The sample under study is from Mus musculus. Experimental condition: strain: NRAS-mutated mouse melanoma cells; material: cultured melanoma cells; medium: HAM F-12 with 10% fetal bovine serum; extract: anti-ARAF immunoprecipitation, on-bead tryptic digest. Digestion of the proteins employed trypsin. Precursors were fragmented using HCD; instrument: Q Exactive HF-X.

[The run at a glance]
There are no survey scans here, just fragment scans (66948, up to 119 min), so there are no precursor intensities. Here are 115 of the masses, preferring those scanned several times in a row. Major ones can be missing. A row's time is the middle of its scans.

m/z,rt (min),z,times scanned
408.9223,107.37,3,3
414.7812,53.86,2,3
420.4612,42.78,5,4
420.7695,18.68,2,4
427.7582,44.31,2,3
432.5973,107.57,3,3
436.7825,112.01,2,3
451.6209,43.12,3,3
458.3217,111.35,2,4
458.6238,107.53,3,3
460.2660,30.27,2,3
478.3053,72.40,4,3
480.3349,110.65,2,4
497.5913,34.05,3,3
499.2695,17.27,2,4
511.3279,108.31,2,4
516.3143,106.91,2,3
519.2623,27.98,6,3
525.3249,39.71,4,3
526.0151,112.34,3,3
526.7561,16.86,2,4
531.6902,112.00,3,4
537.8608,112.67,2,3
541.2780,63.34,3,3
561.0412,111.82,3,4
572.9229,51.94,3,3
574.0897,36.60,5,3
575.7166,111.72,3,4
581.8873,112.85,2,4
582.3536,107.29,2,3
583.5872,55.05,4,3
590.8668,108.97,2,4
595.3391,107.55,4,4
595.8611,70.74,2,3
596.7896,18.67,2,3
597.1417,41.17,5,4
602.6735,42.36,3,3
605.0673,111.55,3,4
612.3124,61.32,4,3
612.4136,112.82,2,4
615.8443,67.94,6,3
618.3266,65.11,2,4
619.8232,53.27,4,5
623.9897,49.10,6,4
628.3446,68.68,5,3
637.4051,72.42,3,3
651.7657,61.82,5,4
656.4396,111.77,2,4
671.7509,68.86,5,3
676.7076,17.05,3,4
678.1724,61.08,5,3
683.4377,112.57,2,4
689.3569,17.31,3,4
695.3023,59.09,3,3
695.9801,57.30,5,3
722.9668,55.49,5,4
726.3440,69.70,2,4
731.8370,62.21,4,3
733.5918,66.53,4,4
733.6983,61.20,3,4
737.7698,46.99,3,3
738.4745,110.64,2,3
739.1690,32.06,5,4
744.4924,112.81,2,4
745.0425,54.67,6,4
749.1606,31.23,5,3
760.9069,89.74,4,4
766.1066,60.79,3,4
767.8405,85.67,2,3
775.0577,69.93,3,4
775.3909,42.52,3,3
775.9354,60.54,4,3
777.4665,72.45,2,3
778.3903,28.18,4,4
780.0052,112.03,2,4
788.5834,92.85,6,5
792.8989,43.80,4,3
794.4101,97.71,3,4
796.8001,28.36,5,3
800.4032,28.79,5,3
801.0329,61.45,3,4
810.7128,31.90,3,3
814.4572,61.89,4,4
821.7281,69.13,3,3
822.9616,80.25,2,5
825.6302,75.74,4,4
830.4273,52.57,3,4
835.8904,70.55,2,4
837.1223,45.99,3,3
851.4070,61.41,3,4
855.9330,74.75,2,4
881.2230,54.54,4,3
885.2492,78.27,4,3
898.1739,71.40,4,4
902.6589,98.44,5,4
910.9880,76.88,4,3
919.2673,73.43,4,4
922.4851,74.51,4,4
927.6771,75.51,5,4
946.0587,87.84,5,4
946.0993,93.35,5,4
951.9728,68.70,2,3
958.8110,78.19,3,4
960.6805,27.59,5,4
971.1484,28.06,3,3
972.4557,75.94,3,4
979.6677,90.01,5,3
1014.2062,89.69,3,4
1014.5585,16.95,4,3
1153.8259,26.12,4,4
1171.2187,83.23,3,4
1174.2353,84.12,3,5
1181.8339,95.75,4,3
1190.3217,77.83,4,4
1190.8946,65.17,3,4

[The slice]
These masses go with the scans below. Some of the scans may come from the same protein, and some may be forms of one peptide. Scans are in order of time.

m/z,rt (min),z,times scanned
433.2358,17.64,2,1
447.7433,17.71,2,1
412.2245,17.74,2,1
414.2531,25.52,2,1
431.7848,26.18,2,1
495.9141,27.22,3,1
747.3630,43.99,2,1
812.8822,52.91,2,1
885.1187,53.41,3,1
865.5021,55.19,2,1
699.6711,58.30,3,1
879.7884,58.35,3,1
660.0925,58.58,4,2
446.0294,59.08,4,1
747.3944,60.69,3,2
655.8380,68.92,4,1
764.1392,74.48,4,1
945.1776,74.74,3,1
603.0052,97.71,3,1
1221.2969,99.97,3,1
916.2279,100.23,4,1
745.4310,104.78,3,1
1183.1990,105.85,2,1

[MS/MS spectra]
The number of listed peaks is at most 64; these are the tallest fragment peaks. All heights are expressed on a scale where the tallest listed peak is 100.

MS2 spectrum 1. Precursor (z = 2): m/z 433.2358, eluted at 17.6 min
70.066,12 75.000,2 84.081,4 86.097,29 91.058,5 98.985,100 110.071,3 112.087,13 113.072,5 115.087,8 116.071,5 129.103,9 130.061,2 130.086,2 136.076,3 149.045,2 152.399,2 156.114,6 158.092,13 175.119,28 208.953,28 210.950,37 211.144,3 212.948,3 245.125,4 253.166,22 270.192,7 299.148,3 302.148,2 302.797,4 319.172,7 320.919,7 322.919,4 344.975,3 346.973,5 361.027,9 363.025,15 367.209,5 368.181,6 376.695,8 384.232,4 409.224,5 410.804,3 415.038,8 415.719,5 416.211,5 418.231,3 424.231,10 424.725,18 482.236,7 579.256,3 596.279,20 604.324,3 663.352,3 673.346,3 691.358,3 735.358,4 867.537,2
What it could be: {"LRNYGSR": "firm, 99%"}
From: E3 ubiquitin-protein ligase MYCBP2 (Mycbp2, Q7TPH6)
Interpreted peaks: Imm-L/I = 86.097, Imm-R-NH3 = 112.087, Imm-Y = 136.076, y1-NH3 = 158.092, y1 = 175.119, y2-NH3 = 245.125, b2-NH3 = 253.166, b2 = 270.192, y3-NH3 = 302.148, y3 = 319.172, b3-NH3 = 367.209, y6-NH3²⁺ = 368.181, y6²⁺ = 376.695, b3 = 384.232, precursor-H2O²⁺ = 424.231, precursor-NH3²⁺ = 424.725, y4 = 482.236, y5-NH3 = 579.256, y5 = 596.279, b5 = 604.324, b6-H2O = 673.346, b6 = 691.358, y6-NH3 = 735.358

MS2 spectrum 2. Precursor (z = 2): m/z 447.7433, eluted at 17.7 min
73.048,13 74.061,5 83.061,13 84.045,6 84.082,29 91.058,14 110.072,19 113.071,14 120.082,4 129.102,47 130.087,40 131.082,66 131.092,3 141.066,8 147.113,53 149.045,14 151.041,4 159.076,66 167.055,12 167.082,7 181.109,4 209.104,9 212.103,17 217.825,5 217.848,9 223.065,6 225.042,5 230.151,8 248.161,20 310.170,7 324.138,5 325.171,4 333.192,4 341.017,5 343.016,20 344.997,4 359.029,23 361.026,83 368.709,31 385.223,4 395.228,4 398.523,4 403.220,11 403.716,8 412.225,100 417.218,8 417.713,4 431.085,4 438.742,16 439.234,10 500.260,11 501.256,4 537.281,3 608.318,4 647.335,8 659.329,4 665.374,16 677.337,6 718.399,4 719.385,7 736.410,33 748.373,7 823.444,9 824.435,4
What it could be: {"ASANRFTK": "firm, 99%"}
From: E3 ubiquitin-protein ligase MYCBP2 (Mycbp2, Q7TPH6)
Interpreted peaks: Imm-T = 74.061, Imm-K-NH3 = 84.082, Imm-F = 120.082, y1-H2O = 129.102, y1-NH3 = 130.087, a2 = 131.082, b2-H2O = 141.066, y1 = 147.113, b2 = 159.076, b3-H2O = 212.103, y2-H2O = 230.151, y2 = 248.161, y5²⁺ = 333.192, y6²⁺ = 368.709, y3 = 395.228, y7-H2O²⁺ = 403.220, y7-NH3²⁺ = 403.716, y7²⁺ = 412.225, precursor-H2O²⁺ = 438.742, precursor-NH3²⁺ = 439.234, b5 = 500.260, y5 = 665.374, y6-H2O = 718.399, y6-NH3 = 719.385, y6 = 736.410, b7 = 748.373, y7 = 823.444

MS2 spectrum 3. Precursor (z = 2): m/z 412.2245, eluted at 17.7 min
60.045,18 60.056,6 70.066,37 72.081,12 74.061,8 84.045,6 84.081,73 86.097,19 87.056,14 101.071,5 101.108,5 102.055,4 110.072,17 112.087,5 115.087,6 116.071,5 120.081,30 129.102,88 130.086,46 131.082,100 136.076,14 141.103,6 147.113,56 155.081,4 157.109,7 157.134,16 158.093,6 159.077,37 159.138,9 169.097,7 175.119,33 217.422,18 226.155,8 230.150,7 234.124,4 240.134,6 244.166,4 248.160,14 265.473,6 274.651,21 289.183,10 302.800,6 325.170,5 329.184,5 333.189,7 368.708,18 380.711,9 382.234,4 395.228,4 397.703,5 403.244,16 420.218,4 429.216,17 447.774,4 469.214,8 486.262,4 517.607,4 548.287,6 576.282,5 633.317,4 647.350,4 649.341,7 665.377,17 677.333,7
Relative to scan 2, the neutral mass is about 71.04 Da lighter. Shared peaks include scan 2's y1, y2, y3, y5, y5²⁺ and y6²⁺. Shifted by that mass: that scan's b5 to 429.216 (b4 here), b7 to 677.333 (b6 here).
What it could be: {"SANRFTK": "good, 95%"}
From: E3 ubiquitin-protein ligase MYCBP2 (Mycbp2, Q7TPH6)
Interpreted peaks: a1 = 60.045, Imm-T = 74.061, Imm-K-NH3 = 84.081, Imm-N = 87.056, Imm-K = 101.108, Imm-R-NH3 = 112.087, Imm-F = 120.081, y1-H2O = 129.102, y1-NH3 = 130.086, a2 = 131.082, y1 = 147.113, b2 = 159.077, y2-H2O = 230.150, y2 = 248.160, y5²⁺ = 333.189, y6²⁺ = 368.708, y3 = 395.228, b4 = 429.216, b5 = 576.282, a6 = 649.341, y5 = 665.377, b6 = 677.333

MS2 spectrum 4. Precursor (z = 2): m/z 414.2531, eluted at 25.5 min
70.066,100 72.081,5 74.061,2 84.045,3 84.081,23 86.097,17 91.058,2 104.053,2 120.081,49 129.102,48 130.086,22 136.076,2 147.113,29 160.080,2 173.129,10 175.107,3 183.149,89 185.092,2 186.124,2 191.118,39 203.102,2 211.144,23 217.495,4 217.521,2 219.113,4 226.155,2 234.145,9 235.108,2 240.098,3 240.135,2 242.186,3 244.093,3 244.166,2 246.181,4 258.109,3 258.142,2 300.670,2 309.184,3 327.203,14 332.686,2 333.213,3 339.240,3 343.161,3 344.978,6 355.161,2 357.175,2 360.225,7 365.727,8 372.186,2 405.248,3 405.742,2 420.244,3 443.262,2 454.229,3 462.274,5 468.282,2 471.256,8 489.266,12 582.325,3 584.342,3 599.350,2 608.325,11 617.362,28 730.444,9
What it could be: {"PLKENVK": "firm, 99%"}
From: E3 ubiquitin-protein ligase MYCBP2 (Mycbp2, Q7TPH6)
Interpreted peaks: Imm-P = 70.066, Imm-V = 72.081, Imm-E-H2O = 84.045, Imm-K-NH3 = 84.081, Imm-L/I = 86.097, y1-H2O = 129.102, y1-NH3 = 130.086, y1 = 147.113, a2 = 183.149, b2 = 211.144, LK internal = 242.186, EN internal = 244.093, y2 = 246.181, y5-NH3²⁺ = 300.670, y5²⁺ = 309.184, b6-NH3²⁺ = 332.686, b3 = 339.240, ENV internal = 343.161, y3 = 360.225, y6²⁺ = 365.727, KEN internal = 372.186, precursor-H2O²⁺ = 405.248, precursor-NH3²⁺ = 405.742, b4 = 468.282, y4-H2O = 471.256, y4 = 489.266, b5 = 582.325, y5-H2O = 599.350, y5 = 617.362, y6 = 730.444

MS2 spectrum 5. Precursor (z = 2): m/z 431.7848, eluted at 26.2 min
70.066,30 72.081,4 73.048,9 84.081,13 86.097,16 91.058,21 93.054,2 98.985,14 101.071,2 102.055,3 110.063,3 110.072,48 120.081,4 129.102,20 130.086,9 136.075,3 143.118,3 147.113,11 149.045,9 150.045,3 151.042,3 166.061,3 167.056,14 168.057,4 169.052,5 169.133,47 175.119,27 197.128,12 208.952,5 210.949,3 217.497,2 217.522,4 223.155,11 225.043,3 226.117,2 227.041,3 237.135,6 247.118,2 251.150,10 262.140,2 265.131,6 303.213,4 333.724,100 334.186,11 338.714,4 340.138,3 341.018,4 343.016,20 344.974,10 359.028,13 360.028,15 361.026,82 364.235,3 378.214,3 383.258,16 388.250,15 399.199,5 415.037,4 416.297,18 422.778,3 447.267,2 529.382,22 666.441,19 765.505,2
What it could be: {"PVHILKR": "firm, 99%"}
From: E3 ubiquitin-protein ligase MYCBP2 (Mycbp2, Q7TPH6)
Interpreted peaks: Imm-P = 70.066, Imm-V = 72.081, Imm-K-NH3 = 84.081, Imm-L/I = 86.097, Imm-H = 110.072, a2 = 169.133, y1 = 175.119, b2 = 197.128, HI-CO internal = 223.155, VH internal = 237.135, HI internal = 251.150, y2 = 303.213, y5²⁺ = 333.724, b3 = 334.186, HIL internal = 364.235, y6²⁺ = 383.258, y3 = 416.297, precursor-H2O²⁺ = 422.778, b4 = 447.267, y4 = 529.382, y5 = 666.441, y6 = 765.505

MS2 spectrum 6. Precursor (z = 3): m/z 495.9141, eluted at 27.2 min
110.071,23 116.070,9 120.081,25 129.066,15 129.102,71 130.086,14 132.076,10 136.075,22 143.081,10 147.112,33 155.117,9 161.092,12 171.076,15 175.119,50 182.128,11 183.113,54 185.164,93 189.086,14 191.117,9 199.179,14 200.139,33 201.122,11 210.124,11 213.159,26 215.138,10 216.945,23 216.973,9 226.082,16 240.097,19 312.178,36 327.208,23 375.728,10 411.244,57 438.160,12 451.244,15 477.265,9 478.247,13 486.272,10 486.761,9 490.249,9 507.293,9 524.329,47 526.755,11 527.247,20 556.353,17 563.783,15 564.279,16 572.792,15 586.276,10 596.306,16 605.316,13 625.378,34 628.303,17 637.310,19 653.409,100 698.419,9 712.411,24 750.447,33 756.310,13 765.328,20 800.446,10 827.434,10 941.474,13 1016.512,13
What it could be: {"QVSTENDSTLVHR": "firm, 99%"}
From: E3 ubiquitin-protein ligase MYCBP2 (Mycbp2, Q7TPH6)
Interpreted peaks: Imm-H = 110.071, y1 = 175.119, a2 = 200.139, b2-H2O = 210.124, y2 = 312.178, y3 = 411.244, y4 = 524.329, y9-H2O²⁺ = 526.755, b5-H2O = 527.247, y5 = 625.378, y6 = 712.411, b7-H2O = 756.310, y7 = 827.434, y8 = 941.474
Likely co-fragmented peptide: IVEQDTM(ox)PPKGVR, charge 3, m/z 495.93; its peaks: b2 = 213.159, y5 = 556.353, y6 = 653.409, y7 = 800.446, y9 = 1016.512

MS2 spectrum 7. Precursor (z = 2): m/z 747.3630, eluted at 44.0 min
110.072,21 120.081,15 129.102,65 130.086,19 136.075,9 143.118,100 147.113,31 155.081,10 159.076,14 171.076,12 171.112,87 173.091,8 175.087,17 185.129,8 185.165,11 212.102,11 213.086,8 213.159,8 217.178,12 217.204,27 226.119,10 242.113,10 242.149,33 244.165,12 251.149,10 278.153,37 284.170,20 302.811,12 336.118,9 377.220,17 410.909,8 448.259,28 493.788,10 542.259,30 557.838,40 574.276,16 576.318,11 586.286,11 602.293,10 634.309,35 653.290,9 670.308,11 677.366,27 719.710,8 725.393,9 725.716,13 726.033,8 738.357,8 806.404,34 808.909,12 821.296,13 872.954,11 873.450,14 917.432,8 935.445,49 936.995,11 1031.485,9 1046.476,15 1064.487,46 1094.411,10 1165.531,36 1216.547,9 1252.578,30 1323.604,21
What it could be: {"GIASTEEETQAVMK": "firm, 99%"}
From: E3 ubiquitin-protein ligase MYCBP2 (Mycbp2, Q7TPH6)
Interpreted peaks: y1-H2O = 129.102, y1-NH3 = 130.086, a2 = 143.118, y1 = 147.113, AS internal = 159.076, b2 = 171.112, IA internal = 185.129, b3 = 242.149, y2 = 278.153, y3 = 377.220, y4 = 448.259, y10-H2O²⁺ = 574.276, y5 = 576.318, b7-H2O = 670.308, y6 = 677.366, precursor-H2O²⁺ = 738.357, y7 = 806.404, y8-H2O = 917.432, y8 = 935.445, b10 = 1046.476, y9 = 1064.487, y10 = 1165.531, b12 = 1216.547, y11 = 1252.578, y12 = 1323.604

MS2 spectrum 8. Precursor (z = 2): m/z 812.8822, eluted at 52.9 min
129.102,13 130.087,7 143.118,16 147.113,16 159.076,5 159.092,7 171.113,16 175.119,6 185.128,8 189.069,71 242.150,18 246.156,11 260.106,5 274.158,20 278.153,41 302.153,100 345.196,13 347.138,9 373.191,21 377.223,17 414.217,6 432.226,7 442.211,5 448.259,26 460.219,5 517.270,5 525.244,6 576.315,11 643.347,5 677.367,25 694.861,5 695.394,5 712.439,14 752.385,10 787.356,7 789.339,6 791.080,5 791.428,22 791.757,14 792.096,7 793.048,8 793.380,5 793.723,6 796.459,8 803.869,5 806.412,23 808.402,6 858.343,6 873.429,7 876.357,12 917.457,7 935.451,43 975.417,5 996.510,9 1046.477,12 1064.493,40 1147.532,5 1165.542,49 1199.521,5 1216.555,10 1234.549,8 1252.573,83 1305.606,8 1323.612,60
Compared with scan 7, this peptide measures about 131.04 Da heavier. Shared peaks include that scan's y5, y6, y7, y8, y9, y10, y11 and y12. Moved by the same mass: scan 7's b2 to 302.153 (b3 here), b3 to 373.191 (b4 here).
What it could be: {"MGIASTEEETQAVMK": "firm, 99%"}
From: E3 ubiquitin-protein ligase MYCBP2 (Mycbp2, Q7TPH6)
Interpreted peaks: y1-H2O = 129.102, y1-NH3 = 130.087, GI-CO internal = 143.118, y1 = 147.113, AS internal = 159.076, GI internal = 171.113, IA internal = 185.128, b2 = 189.069, GIA internal = 242.150, a3 = 274.158, y2 = 278.153, b3 = 302.153, a4 = 345.196, b4 = 373.191, y3 = 377.223, a5 = 432.226, b5-H2O = 442.211, y4 = 448.259, b5 = 460.219, y5 = 576.315, y6 = 677.367, precursor-H2O²⁺ = 803.869, y7 = 806.412, y8 = 935.451, y9-H2O = 1046.477, y9 = 1064.493, y10-H2O = 1147.532, y10 = 1165.542, y11 = 1252.573, y12-H2O = 1305.606, y12 = 1323.612

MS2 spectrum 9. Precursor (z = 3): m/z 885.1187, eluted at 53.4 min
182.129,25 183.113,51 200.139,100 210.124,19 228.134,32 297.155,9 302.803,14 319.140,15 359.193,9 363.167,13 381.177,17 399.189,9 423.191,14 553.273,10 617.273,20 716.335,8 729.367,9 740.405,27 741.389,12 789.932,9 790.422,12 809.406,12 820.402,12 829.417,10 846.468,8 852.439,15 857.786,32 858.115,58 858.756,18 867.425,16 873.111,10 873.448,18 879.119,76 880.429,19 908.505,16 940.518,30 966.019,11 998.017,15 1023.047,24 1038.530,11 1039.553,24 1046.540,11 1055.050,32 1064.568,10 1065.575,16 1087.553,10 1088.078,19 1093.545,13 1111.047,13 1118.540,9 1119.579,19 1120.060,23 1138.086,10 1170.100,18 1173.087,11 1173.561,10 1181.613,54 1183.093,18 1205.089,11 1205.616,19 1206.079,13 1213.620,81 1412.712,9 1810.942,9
What it could be: {"QVSTENDSTLVHRFPLLVGHM(ox)EK": "firm, 99%"}
From: E3 ubiquitin-protein ligase MYCBP2 (Mycbp2, Q7TPH6)
Interpreted peaks: a2 = 200.139, b2-H2O = 210.124, b2 = 228.134, b3-H2O = 297.155, y3-CH4SO = 359.193, b4-NH3 = 399.189, y3 = 423.191, y5-CH4SO = 553.273, y5 = 617.273, y6 = 716.335, y12²⁺ = 740.405, y13²⁺ = 789.932, y21³⁺ = 809.406, y7 = 829.417, y14²⁺ = 846.468, precursor-H2O³⁺ = 879.119, y16²⁺ = 940.518, y17²⁺ = 998.017, y18-CH4SO²⁺ = 1023.047, b19-H2O²⁺ = 1038.530, y9 = 1039.553, y18-NH3²⁺ = 1046.540, y18²⁺ = 1055.050, y19-NH3²⁺ = 1111.047, y19²⁺ = 1119.579, y20²⁺ = 1170.100, y21-CH4SO²⁺ = 1181.613, y21-NH3²⁺ = 1205.089, y21²⁺ = 1213.620

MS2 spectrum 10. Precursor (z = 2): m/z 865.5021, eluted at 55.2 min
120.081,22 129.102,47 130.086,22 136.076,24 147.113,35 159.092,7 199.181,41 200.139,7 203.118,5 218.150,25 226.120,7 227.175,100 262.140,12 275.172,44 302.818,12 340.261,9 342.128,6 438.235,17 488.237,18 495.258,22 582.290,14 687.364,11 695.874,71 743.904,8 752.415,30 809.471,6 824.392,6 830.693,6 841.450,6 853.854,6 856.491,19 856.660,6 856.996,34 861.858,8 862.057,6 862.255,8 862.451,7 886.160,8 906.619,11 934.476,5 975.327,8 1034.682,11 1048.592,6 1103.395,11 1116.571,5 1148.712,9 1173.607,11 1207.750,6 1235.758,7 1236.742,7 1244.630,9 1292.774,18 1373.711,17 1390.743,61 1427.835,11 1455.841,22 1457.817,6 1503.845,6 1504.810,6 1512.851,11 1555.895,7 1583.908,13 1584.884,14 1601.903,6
What it could be: {"LLIPVRTIQNSGYGAK": "firm, 99%"}
From: E3 ubiquitin-protein ligase MYCBP2 (Mycbp2, Q7TPH6)
Interpreted peaks: y1-H2O = 129.102, y1-NH3 = 130.086, Imm-Y = 136.076, y1 = 147.113, a2 = 199.181, y2-H2O = 200.139, y2 = 218.150, b2 = 227.175, y3 = 275.172, b3 = 340.261, y4 = 438.235, y5 = 495.258, y6 = 582.290, y13-NH3²⁺ = 687.364, y13²⁺ = 695.874, y14-NH3²⁺ = 743.904, y14²⁺ = 752.415, y8 = 824.392, precursor-H2O²⁺ = 856.491, precursor-NH3²⁺ = 856.996, b8 = 906.619, b9 = 1034.682, b10 = 1148.712, a11 = 1207.750, b11 = 1235.758, b12 = 1292.774, y13-NH3 = 1373.711, y13 = 1390.743, a13 = 1427.835, b13 = 1455.841, y14 = 1503.845, b14 = 1512.851, a15 = 1555.895, b15 = 1583.908

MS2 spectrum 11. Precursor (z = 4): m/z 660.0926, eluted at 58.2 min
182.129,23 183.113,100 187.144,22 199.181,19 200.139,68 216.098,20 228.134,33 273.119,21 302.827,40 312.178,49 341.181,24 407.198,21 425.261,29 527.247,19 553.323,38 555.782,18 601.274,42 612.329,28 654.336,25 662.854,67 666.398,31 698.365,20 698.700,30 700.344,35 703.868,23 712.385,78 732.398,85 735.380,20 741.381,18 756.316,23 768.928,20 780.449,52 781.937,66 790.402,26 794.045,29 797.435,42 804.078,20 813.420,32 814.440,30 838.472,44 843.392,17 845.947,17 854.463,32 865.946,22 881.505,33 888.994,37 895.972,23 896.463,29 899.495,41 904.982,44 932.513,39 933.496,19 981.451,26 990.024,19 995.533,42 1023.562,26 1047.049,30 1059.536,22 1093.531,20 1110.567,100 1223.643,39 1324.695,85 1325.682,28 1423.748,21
Compared with scan 9, this peptide measures about 15.99 Da lighter. Shared peaks include scan 9's b2. Moved by the same mass: that scan's y3 to 407.198, y5 to 601.274, y6 to 700.344, y7 to 813.420, y9 to 1023.562.
What it could be: {"QVSTENDSTLVHRFPLLVGHMEK": "firm, 99%"}
From: E3 ubiquitin-protein ligase MYCBP2 (Mycbp2, Q7TPH6)
Interpreted peaks: a2 = 200.139, b2 = 228.134, y3 = 407.198, b5-H2O = 527.247, y5 = 601.274, y18³⁺ = 698.365, b19³⁺ = 698.700, y6 = 700.344, y12²⁺ = 732.398, y19³⁺ = 741.381, b7-H2O = 756.316, y13²⁺ = 781.937, y21³⁺ = 804.078, y7 = 813.420, y14²⁺ = 838.472, y15²⁺ = 888.994, y16²⁺ = 932.513, y17²⁺ = 990.024, y9 = 1023.562, y18²⁺ = 1047.049
Likely co-fragmented peptide: TATNGLVTLDNTNLQIHR, charge 3, m/z 661.02; its peaks: y2 = 312.178, y3 = 425.261, y4 = 553.323, y5 = 666.398, y6 = 780.449, y8 = 995.533, y9 = 1110.567, y10 = 1223.643, y11 = 1324.695

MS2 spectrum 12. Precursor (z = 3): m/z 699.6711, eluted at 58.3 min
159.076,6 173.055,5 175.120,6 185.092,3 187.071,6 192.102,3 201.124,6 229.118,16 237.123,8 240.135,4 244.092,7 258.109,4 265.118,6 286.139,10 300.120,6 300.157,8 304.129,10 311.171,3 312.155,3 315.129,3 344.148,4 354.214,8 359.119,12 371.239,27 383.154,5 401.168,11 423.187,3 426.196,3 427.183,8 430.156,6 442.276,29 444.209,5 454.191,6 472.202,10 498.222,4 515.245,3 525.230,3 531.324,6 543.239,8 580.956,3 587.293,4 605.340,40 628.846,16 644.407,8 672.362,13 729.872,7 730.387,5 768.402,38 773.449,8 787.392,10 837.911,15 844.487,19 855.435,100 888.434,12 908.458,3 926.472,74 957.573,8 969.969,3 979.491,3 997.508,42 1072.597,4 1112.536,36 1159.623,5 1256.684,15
What it could be: {"GTYTTDDSPSDIAEIRLDK": "firm, 99%"}
From: E3 ubiquitin-protein ligase MYCBP2 (Mycbp2, Q7TPH6)
Interpreted peaks: b2 = 159.076, DSP internal = 300.120, DIA internal = 300.157, b3-H2O = 304.129, b4 = 423.187, y4 = 531.324, y11²⁺ = 628.846, y5 = 644.407, y12²⁺ = 672.362, y13²⁺ = 729.872, y6 = 773.449, y14²⁺ = 787.392, y15²⁺ = 837.911, y7 = 844.487, y16²⁺ = 888.434, y8 = 957.573, y17²⁺ = 969.969, y9 = 1072.597, y10 = 1159.623, y11 = 1256.684

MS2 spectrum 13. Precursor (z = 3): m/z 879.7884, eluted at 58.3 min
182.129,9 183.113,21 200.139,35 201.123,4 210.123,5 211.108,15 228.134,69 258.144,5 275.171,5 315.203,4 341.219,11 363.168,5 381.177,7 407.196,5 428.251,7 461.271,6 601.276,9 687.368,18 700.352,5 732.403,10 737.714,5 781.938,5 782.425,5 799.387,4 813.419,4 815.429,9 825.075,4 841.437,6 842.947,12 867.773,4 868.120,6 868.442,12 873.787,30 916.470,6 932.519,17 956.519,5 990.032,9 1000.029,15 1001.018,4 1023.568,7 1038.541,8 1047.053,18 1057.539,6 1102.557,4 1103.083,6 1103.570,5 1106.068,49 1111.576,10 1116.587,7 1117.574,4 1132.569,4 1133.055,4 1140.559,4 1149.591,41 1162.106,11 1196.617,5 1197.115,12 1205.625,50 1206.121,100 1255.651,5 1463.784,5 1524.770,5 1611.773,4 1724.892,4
The same neutral mass as scan 11, at another charge and at about the same time. Shared peaks include that scan's y5, y6, y9, y12²⁺, y13²⁺, y16²⁺, y17²⁺ and y18²⁺.
What it could be: {"QVSTENDSTLVHRFPLLVGHMEK": "firm, 99%"}
From: E3 ubiquitin-protein ligase MYCBP2 (Mycbp2, Q7TPH6)
Interpreted peaks: a2 = 200.139, b2-H2O = 210.123, b2-NH3 = 211.108, b2 = 228.134, y2-H2O = 258.144, y3 = 407.196, y5 = 601.276, y6 = 700.352, y12²⁺ = 732.403, y13²⁺ = 781.938, b14-NH3²⁺ = 799.387, precursor-H2O³⁺ = 873.787, y16²⁺ = 932.519, y17²⁺ = 990.032, y9 = 1023.568, b19-H2O²⁺ = 1038.541, y18²⁺ = 1047.053, y19-H2O²⁺ = 1102.557, y19²⁺ = 1111.576, y20²⁺ = 1162.106, y21-H2O²⁺ = 1196.617, y21-NH3²⁺ = 1197.115, y21²⁺ = 1205.625, y21²⁺ 13C = 1206.121, y12 = 1463.784

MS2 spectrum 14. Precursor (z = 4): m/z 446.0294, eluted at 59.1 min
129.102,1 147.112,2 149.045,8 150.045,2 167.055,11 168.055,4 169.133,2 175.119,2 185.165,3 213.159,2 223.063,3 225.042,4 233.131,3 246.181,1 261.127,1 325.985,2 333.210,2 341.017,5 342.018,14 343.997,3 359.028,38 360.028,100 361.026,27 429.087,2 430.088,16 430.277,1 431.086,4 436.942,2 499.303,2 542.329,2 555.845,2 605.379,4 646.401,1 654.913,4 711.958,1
What it could be: {"M(ox)LVIVVLPVRNSLRR": "good, 90%"}
From: E3 ubiquitin-protein ligase MYCBP2 (Mycbp2, Q7TPH6)
Interpreted peaks: y1 = 175.119, a2 = 233.131, b2 = 261.127, y11³⁺ = 436.942, y8²⁺ = 499.303, y9²⁺ = 555.845, y10²⁺ = 605.379, y11-NH3²⁺ = 646.401, y11²⁺ = 654.913

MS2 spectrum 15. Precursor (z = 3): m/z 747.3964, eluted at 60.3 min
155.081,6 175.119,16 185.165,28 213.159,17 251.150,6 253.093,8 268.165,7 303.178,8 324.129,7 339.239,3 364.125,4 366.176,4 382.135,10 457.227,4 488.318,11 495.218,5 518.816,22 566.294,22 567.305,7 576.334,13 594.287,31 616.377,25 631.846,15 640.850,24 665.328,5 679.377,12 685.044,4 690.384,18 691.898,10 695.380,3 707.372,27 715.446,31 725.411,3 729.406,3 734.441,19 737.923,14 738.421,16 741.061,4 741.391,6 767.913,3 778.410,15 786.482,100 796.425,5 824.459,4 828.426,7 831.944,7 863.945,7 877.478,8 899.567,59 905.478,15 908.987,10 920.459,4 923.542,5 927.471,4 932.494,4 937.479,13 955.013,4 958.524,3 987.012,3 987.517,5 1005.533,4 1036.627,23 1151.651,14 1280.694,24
What it could be: {"GPLVFAGPIFM(ox)NHREQALAR": "good, 90%"}
From: E3 ubiquitin-protein ligase MYCBP2 (Mycbp2, Q7TPH6)
Interpreted peaks: b2 = 155.081, y1 = 175.119, b3 = 268.165, precursor-H2O³⁺ = 741.391, y14-CH4SO²⁺ = 796.425, y14²⁺ = 828.426, y15-CH4SO²⁺ = 831.944, y15²⁺ = 863.945, y16-CH4SO²⁺ = 905.478, y16²⁺ = 937.479, y17-CH4SO²⁺ = 955.013, y17²⁺ = 987.012, y17²⁺ 13C = 987.517

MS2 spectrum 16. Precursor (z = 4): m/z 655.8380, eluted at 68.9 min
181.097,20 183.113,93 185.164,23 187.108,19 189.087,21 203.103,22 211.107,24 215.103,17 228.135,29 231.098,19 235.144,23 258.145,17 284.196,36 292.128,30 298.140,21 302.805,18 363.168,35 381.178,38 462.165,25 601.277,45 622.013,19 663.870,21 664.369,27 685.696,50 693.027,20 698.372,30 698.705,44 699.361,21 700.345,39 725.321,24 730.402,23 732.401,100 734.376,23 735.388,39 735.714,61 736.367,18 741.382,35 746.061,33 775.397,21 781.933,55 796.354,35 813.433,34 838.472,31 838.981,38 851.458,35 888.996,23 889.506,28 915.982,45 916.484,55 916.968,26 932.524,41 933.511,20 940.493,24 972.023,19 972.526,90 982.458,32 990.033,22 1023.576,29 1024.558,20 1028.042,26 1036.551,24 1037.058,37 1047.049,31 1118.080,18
Relative to scan 11, this peptide measures about 17.02 Da lighter. Shared peaks include that scan's y13²⁺, y14²⁺, y15²⁺, y16²⁺, y17²⁺, y18²⁺, y18³⁺ and y19³⁺. Moved by the same mass, divided by the ion's charge: that scan's b19³⁺ to 693.027.
What it could be: {"(pyro)-QVSTENDSTLVHRFPLLVGHMEK": "firm, 99%"}
From: E3 ubiquitin-protein ligase MYCBP2 (Mycbp2, Q7TPH6)
Interpreted peaks: a2 = 183.113, b2 = 211.107, y2-H2O = 258.145, b3 = 298.140, b4-H2O = 381.178, y5 = 601.277, y16³⁺ = 622.013, y11²⁺ = 663.870, y11²⁺ 13C = 664.369, b19³⁺ = 693.027, y18³⁺ = 698.372, y18³⁺ 13C = 698.705, y6 = 700.345, y12²⁺ = 732.401, y19³⁺ = 741.382, y13²⁺ = 781.933, y7 = 813.433, y14²⁺ = 838.472, y14²⁺ 13C = 838.981, y15²⁺ = 888.996, y16²⁺ = 932.524, y17²⁺ = 990.033, y9 = 1023.576, y18²⁺ = 1047.049

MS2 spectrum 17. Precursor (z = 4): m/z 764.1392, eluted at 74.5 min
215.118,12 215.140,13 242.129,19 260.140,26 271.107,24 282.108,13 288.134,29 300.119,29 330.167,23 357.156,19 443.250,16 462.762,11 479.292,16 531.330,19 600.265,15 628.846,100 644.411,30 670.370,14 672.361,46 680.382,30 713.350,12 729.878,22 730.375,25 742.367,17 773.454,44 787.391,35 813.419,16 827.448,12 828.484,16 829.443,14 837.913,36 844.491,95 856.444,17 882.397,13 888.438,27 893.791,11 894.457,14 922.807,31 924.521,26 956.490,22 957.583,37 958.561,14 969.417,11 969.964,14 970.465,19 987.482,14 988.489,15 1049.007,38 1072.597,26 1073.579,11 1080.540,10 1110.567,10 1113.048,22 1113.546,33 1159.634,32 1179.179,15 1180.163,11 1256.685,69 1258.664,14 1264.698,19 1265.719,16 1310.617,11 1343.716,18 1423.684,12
Compared with scan 12, the neutral mass is about 956.54 Da heavier. Shared peaks include that scan's y11, y11²⁺, y12²⁺, y13²⁺, y14²⁺, y15²⁺, y16²⁺ and y17²⁺.
What it could be: {"WTSLELVKGTYTTDDSPSDIAEIRLDK": "firm, 99%"}
From: E3 ubiquitin-protein ligase MYCBP2 (Mycbp2, Q7TPH6)
Interpreted peaks: a2 = 260.140, DSP-H2O internal = 282.108, b2 = 288.134, DSP internal = 300.119, SLE internal = 330.167, b3-H2O = 357.156, SLEL internal = 443.250, y8²⁺ = 479.292, y4 = 531.330, y11²⁺ = 628.846, y5 = 644.411, y12²⁺ = 672.361, y13²⁺ = 729.878, b6 = 730.375, y20³⁺ = 742.367, y6 = 773.454, y14²⁺ = 787.391, b7 = 829.443, y15²⁺ = 837.913, y7 = 844.491, y16²⁺ = 888.438, y25³⁺ = 922.807, y26³⁺ = 956.490, y8 = 957.583, y17²⁺ = 969.964, y17²⁺ 13C = 970.465, y9 = 1072.597, y20²⁺ = 1113.048, y20²⁺ 13C = 1113.546, y10 = 1159.634, y11 = 1256.685, y12 = 1343.716

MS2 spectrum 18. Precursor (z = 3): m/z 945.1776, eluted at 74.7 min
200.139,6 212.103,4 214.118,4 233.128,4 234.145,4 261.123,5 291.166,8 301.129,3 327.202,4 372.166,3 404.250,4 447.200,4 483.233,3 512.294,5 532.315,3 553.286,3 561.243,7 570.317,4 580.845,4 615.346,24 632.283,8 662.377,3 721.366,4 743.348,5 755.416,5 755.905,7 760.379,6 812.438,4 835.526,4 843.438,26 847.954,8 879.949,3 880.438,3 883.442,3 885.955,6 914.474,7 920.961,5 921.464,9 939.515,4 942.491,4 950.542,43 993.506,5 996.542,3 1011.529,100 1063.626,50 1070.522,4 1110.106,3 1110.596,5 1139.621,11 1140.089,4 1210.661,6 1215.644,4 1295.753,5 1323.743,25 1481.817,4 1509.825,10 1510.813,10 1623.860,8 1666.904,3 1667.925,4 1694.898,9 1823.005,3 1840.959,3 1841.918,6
What it could be: {"GQLGRPILDIPYWNAKPAPMPNIGSK": "firm, 99%"}
From: E3 ubiquitin-protein ligase MYCBP2 (Mycbp2, Q7TPH6)
Interpreted peaks: AK internal = 200.139, PN internal = 212.103, PY-CO internal = 233.128, y2 = 234.145, PY internal = 261.123, y3 = 291.166, WN internal = 301.129, WNA internal = 372.166, y4 = 404.250, PYW internal = 447.200, b5 = 512.294, b10²⁺ = 532.315, PYWN internal = 561.243, y11²⁺ = 570.317, b11²⁺ = 580.845, y6 = 615.346, PYWNA internal = 632.283, b12²⁺ = 662.377, b13²⁺ = 755.416, y14²⁺ = 755.905, PYWNAK internal = 760.379, b14²⁺ = 812.438, b8 = 835.526, y8 = 843.438, b15²⁺ = 847.954, y16²⁺ = 885.955, y9 = 914.474, precursor-NH3³⁺ = 939.515, y17²⁺ = 942.491, b9 = 950.542, y10-H2O = 993.506, y10 = 1011.529, b10 = 1063.626, b20²⁺ = 1110.106, y11 = 1139.621, y12 = 1210.661, b22²⁺ = 1215.644, a12 = 1295.753, b12 = 1323.743, b13 = 1509.825, b14 = 1623.860, a15 = 1666.904, b15 = 1694.898, b16 = 1823.005

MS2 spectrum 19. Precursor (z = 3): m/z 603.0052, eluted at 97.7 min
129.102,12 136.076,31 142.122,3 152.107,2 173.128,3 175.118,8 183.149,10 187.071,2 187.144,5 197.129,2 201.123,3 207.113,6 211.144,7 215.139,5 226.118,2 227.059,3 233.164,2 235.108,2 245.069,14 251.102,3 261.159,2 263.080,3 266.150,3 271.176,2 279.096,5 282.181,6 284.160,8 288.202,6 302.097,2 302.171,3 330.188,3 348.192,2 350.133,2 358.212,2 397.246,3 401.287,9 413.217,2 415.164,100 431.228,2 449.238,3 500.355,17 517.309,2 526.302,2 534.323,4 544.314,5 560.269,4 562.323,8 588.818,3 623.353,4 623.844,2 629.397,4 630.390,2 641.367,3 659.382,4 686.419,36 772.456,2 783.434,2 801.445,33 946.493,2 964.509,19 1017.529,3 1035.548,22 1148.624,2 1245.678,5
What it could be: {"LTSLFPIAYDGEVLLR": "firm, 98%"}
From: E3 ubiquitin-protein ligase MYCBP2 (Mycbp2, Q7TPH6)
Interpreted peaks: Imm-Y = 136.076, SL-CO internal = 173.128, y1 = 175.118, PI-CO internal = 183.149, GE internal = 187.071, a2 = 187.144, b2-H2O = 197.129, SL internal = 201.123, AY-CO internal = 207.113, PI internal = 211.144, b2 = 215.139, LF-CO internal = 233.164, AY internal = 235.108, YD-CO internal = 251.102, LF internal = 261.159, y2-NH3 = 271.176, YD internal = 279.096, PIA internal = 282.181, b3-H2O = 284.160, y2 = 288.202, DGE internal = 302.097, b3 = 302.171, SLF internal = 348.192, AYD internal = 350.133, LFP internal = 358.212, b4-H2O = 397.246, y3 = 401.287, TSLF internal = 449.238, y4 = 500.355, b5-H2O = 544.314, PIAYD internal = 560.269, b5 = 562.323, y5 = 629.397, b6-H2O = 641.367, b6 = 659.382, y6 = 686.419, b7 = 772.456, y7-H2O = 783.434, y7 = 801.445, y8-H2O = 946.493, y8 = 964.509, y9-H2O = 1017.529, y9 = 1035.548, y10 = 1148.624, y11 = 1245.678

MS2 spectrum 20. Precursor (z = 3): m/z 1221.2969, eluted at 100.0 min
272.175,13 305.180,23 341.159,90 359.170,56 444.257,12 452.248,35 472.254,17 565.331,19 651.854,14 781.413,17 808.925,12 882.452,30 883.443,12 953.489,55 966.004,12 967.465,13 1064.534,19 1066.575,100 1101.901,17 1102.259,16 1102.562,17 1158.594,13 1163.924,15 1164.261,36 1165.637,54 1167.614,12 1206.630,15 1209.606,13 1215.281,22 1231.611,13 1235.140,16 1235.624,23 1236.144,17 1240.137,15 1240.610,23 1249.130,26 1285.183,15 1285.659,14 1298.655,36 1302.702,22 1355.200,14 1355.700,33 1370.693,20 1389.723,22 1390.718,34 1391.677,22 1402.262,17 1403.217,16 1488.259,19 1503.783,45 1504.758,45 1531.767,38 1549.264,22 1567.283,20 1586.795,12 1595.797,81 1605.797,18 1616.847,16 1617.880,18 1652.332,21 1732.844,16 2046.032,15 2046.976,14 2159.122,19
What it could be: {"ATWIGASGDQTFLRIDEALINSHVLATSEIFASK": "firm, 99%"}
From: E3 ubiquitin-protein ligase MYCBP2 (Mycbp2, Q7TPH6)
Interpreted peaks: y3 = 305.180, b3-H2O = 341.159, b3 = 359.170, a4 = 444.257, y4 = 452.248, b4 = 472.254, y5 = 565.331, y12²⁺ = 651.854, y7 = 781.413, y15²⁺ = 808.925, y8 = 882.452, y9 = 953.489, y10 = 1066.575, y31³⁺ = 1101.901, y11 = 1165.637, precursor-H2O³⁺ = 1215.281, b23-H2O²⁺ = 1240.137, b23-NH3²⁺ = 1240.610, b23²⁺ = 1249.130, y12-NH3 = 1285.659, b24²⁺ = 1298.655, y12 = 1302.702, b25²⁺ = 1355.200, b25²⁺ 13C = 1355.700, y13 = 1389.723, b26²⁺ = 1390.718, y25²⁺ = 1402.262, y27²⁺ = 1488.259, y14 = 1503.783, b14 = 1504.758, y28²⁺ = 1531.767, b29²⁺ = 1549.264, y29²⁺ = 1567.283, y30-H2O²⁺ = 1586.795, y30²⁺ = 1595.797, b30²⁺ = 1605.797, y15 = 1616.847, y31²⁺ = 1652.332, b16 = 1732.844, b19 = 2046.032, b20 = 2159.122

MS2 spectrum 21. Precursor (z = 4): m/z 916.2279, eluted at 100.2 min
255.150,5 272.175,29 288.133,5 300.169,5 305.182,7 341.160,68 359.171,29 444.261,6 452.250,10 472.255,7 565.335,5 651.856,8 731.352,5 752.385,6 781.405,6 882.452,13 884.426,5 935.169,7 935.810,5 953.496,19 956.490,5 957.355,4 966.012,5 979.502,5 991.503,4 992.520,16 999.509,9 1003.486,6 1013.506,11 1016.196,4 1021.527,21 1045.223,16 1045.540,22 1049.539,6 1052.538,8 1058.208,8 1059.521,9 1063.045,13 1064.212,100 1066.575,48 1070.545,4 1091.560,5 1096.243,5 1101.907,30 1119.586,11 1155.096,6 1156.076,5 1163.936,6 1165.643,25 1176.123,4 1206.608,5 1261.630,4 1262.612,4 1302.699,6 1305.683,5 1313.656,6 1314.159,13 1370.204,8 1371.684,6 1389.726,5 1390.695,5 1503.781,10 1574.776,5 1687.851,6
Same neutral mass as scan 20, at another charge and at about the same time. Shared peaks include scan 20's y9, y10, y11, y12, y12²⁺, y13, y14 and y31³⁺.
What it could be: {"ATWIGASGDQTFLRIDEALINSHVLATSEIFASK": "firm, 99%"}
From: E3 ubiquitin-protein ligase MYCBP2 (Mycbp2, Q7TPH6)
Interpreted peaks: WI-CO internal = 272.175, TW internal = 288.133, WI internal = 300.169, y3 = 305.182, b3-H2O = 341.160, b3 = 359.171, a4 = 444.261, y4 = 452.250, b4 = 472.255, y5 = 565.335, y12²⁺ = 651.856, y14²⁺ = 752.385, y7 = 781.405, y8 = 882.452, y25³⁺ = 935.169, y9 = 953.496, y27³⁺ = 992.520, y28³⁺ = 1021.527, y10-NH3 = 1049.539, y30³⁺ = 1064.212, y10 = 1066.575, y31³⁺ = 1101.907, y32³⁺ = 1163.936, y11 = 1165.643, y12 = 1302.699, y13 = 1389.726, y14 = 1503.781

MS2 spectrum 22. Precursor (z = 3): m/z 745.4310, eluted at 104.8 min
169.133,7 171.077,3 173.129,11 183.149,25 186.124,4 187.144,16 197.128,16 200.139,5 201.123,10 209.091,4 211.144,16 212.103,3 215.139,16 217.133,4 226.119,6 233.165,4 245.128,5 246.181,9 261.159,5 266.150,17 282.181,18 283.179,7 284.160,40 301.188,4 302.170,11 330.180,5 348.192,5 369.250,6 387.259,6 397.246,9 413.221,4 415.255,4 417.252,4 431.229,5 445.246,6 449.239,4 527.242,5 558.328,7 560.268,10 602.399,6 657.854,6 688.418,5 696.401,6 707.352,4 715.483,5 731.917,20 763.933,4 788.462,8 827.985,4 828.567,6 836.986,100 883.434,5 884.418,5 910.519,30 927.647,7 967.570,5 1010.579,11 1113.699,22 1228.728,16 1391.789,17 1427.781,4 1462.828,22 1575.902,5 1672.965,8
Against scan 19, the neutral mass is about 427.28 Da heavier. The peaks in common include that scan's b2 and b3. Moved by the same mass: that scan's y1 to 602.399 (y5 here), y2 to 715.483 (y6 here), y3 to 828.567 (y7 here), y6 to 1113.699 (y10 here), y7 to 1228.728 (y11 here).
What it could be: {"LTSLFPIAYDGEVLLRSIVK": "firm, 99%"}
From: E3 ubiquitin-protein ligase MYCBP2 (Mycbp2, Q7TPH6)
Interpreted peaks: SL-CO internal = 173.129, PI-CO internal = 183.149, a2 = 187.144, b2-H2O = 197.128, SL internal = 201.123, PI internal = 211.144, b2 = 215.139, FP-CO internal = 217.133, LF-CO internal = 233.165, FP internal = 245.128, y2 = 246.181, LF internal = 261.159, PIA internal = 282.181, b3-H2O = 284.160, b3 = 302.170, SLF-H2O internal = 330.180, SLF internal = 348.192, a4 = 387.259, b4-H2O = 397.246, b4 = 415.255, SLFP internal = 445.246, TSLF internal = 449.239, PIAYD internal = 560.268, y5 = 602.399, y12²⁺ = 696.401, y6 = 715.483, y13²⁺ = 731.917, y14²⁺ = 788.462, y15-H2O²⁺ = 827.985, y7 = 828.567, y15²⁺ = 836.986, y16²⁺ = 910.519, y18²⁺ = 1010.579, y10 = 1113.699, y11 = 1228.728, y12 = 1391.789, y13 = 1462.828, y14 = 1575.902, y15 = 1672.965

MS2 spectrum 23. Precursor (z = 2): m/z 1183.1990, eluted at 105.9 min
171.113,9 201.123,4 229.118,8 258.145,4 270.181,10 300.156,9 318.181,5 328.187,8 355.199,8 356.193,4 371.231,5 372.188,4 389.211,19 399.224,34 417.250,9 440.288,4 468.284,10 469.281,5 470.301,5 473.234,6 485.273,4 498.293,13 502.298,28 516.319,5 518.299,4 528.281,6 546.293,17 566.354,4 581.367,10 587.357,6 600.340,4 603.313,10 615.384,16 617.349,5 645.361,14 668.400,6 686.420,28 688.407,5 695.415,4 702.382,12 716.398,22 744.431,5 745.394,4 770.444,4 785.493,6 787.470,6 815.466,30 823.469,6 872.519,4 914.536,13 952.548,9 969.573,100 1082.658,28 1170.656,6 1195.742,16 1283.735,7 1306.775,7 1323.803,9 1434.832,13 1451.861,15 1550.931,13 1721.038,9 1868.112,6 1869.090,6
What it could be: {"VAVEVFGLVQQLLPSVAILNQK": "firm, 99%"}
From: E3 ubiquitin-protein ligase MYCBP2 (Mycbp2, Q7TPH6)
Interpreted peaks: b2 = 171.113, VE-CO internal = 201.123, VE internal = 229.118, y2-NH3 = 258.145, b3 = 270.181, AVE internal = 300.156, FGL internal = 318.181, VEV internal = 328.187, PSVA internal = 355.199, VQQ internal = 356.193, a4 = 371.231, y3-NH3 = 372.188, y3 = 389.211, b4 = 399.224, VFGL internal = 417.250, PSVAI internal = 468.284, LVQQ internal = 469.281, a5 = 470.301, y4-NH3 = 485.273, b5 = 498.293, y4 = 502.298, PSVAIL internal = 581.367, y5 = 615.384, b6 = 645.361, y6 = 686.420, b7 = 702.382, y7 = 785.493, a8 = 787.470, b8 = 815.466, y8 = 872.519, b9 = 914.536, y9-NH3 = 952.548, y9 = 969.573, y10 = 1082.658, b11 = 1170.656, y11 = 1195.742, b12 = 1283.735, y12-NH3 = 1306.775, y12 = 1323.803, y13-NH3 = 1434.832, y13 = 1451.861, y14 = 1550.931, y16 = 1721.038, y17 = 1868.112

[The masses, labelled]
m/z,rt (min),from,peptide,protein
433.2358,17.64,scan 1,LRNYGSR,Mycbp2
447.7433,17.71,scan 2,ASANRFTK,Mycbp2
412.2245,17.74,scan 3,SANRFTK,Mycbp2
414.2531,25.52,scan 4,PLKENVK,Mycbp2
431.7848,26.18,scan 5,PVHILKR,Mycbp2
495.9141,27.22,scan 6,QVSTENDSTLVHR,Mycbp2
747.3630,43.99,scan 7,GIASTEEETQAVMK,Mycbp2
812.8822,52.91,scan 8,MGIASTEEETQAVMK,Mycbp2
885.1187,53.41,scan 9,QVSTENDSTLVHRFPLLVGHM(ox)EK,Mycbp2
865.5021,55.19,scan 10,LLIPVRTIQNSGYGAK,Mycbp2
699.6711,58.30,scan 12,GTYTTDDSPSDIAEIRLDK,Mycbp2
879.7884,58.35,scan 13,QVSTENDSTLVHRFPLLVGHMEK,Mycbp2
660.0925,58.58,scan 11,QVSTENDSTLVHRFPLLVGHMEK,Mycbp2
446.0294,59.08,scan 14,M(ox)LVIVVLPVRNSLRR,Mycbp2
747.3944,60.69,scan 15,GPLVFAGPIFM(ox)NHREQALAR,Mycbp2
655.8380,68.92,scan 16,(pyro)-QVSTENDSTLVHRFPLLVGHMEK,Mycbp2
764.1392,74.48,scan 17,WTSLELVKGTYTTDDSPSDIAEIRLDK,Mycbp2
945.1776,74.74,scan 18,GQLGRPILDIPYWNAKPAPMPNIGSK,Mycbp2
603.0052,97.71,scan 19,LTSLFPIAYDGEVLLR,Mycbp2
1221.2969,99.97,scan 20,ATWIGASGDQTFLRIDEALINSHVLATSEIFASK,Mycbp2
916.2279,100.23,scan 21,ATWIGASGDQTFLRIDEALINSHVLATSEIFASK,Mycbp2
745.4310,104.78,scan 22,LTSLFPIAYDGEVLLRSIVK,Mycbp2
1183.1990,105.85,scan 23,VAVEVFGLVQQLLPSVAILNQK,Mycbp2

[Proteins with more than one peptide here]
- Scans 1, 2, 3, 4, 5, 6, 7, 8, 9, 10, 11, 12, 13, 14, 15, 16, 17, 18, 19, 20, 21, 22 and 23: 19 peptides of E3 ubiquitin-protein ligase MYCBP2 (Mycbp2, Q7TPH6). These scans cover residues 877-896, 1021-1046, 1051-1084, 1210-1224, 1403-1409, 1599-1641, 1662-1676, 1720-1727, 1790-1816, 1819-1825, 1830-1836, 1963-1984 and 2064-2079 of its 4749 residues.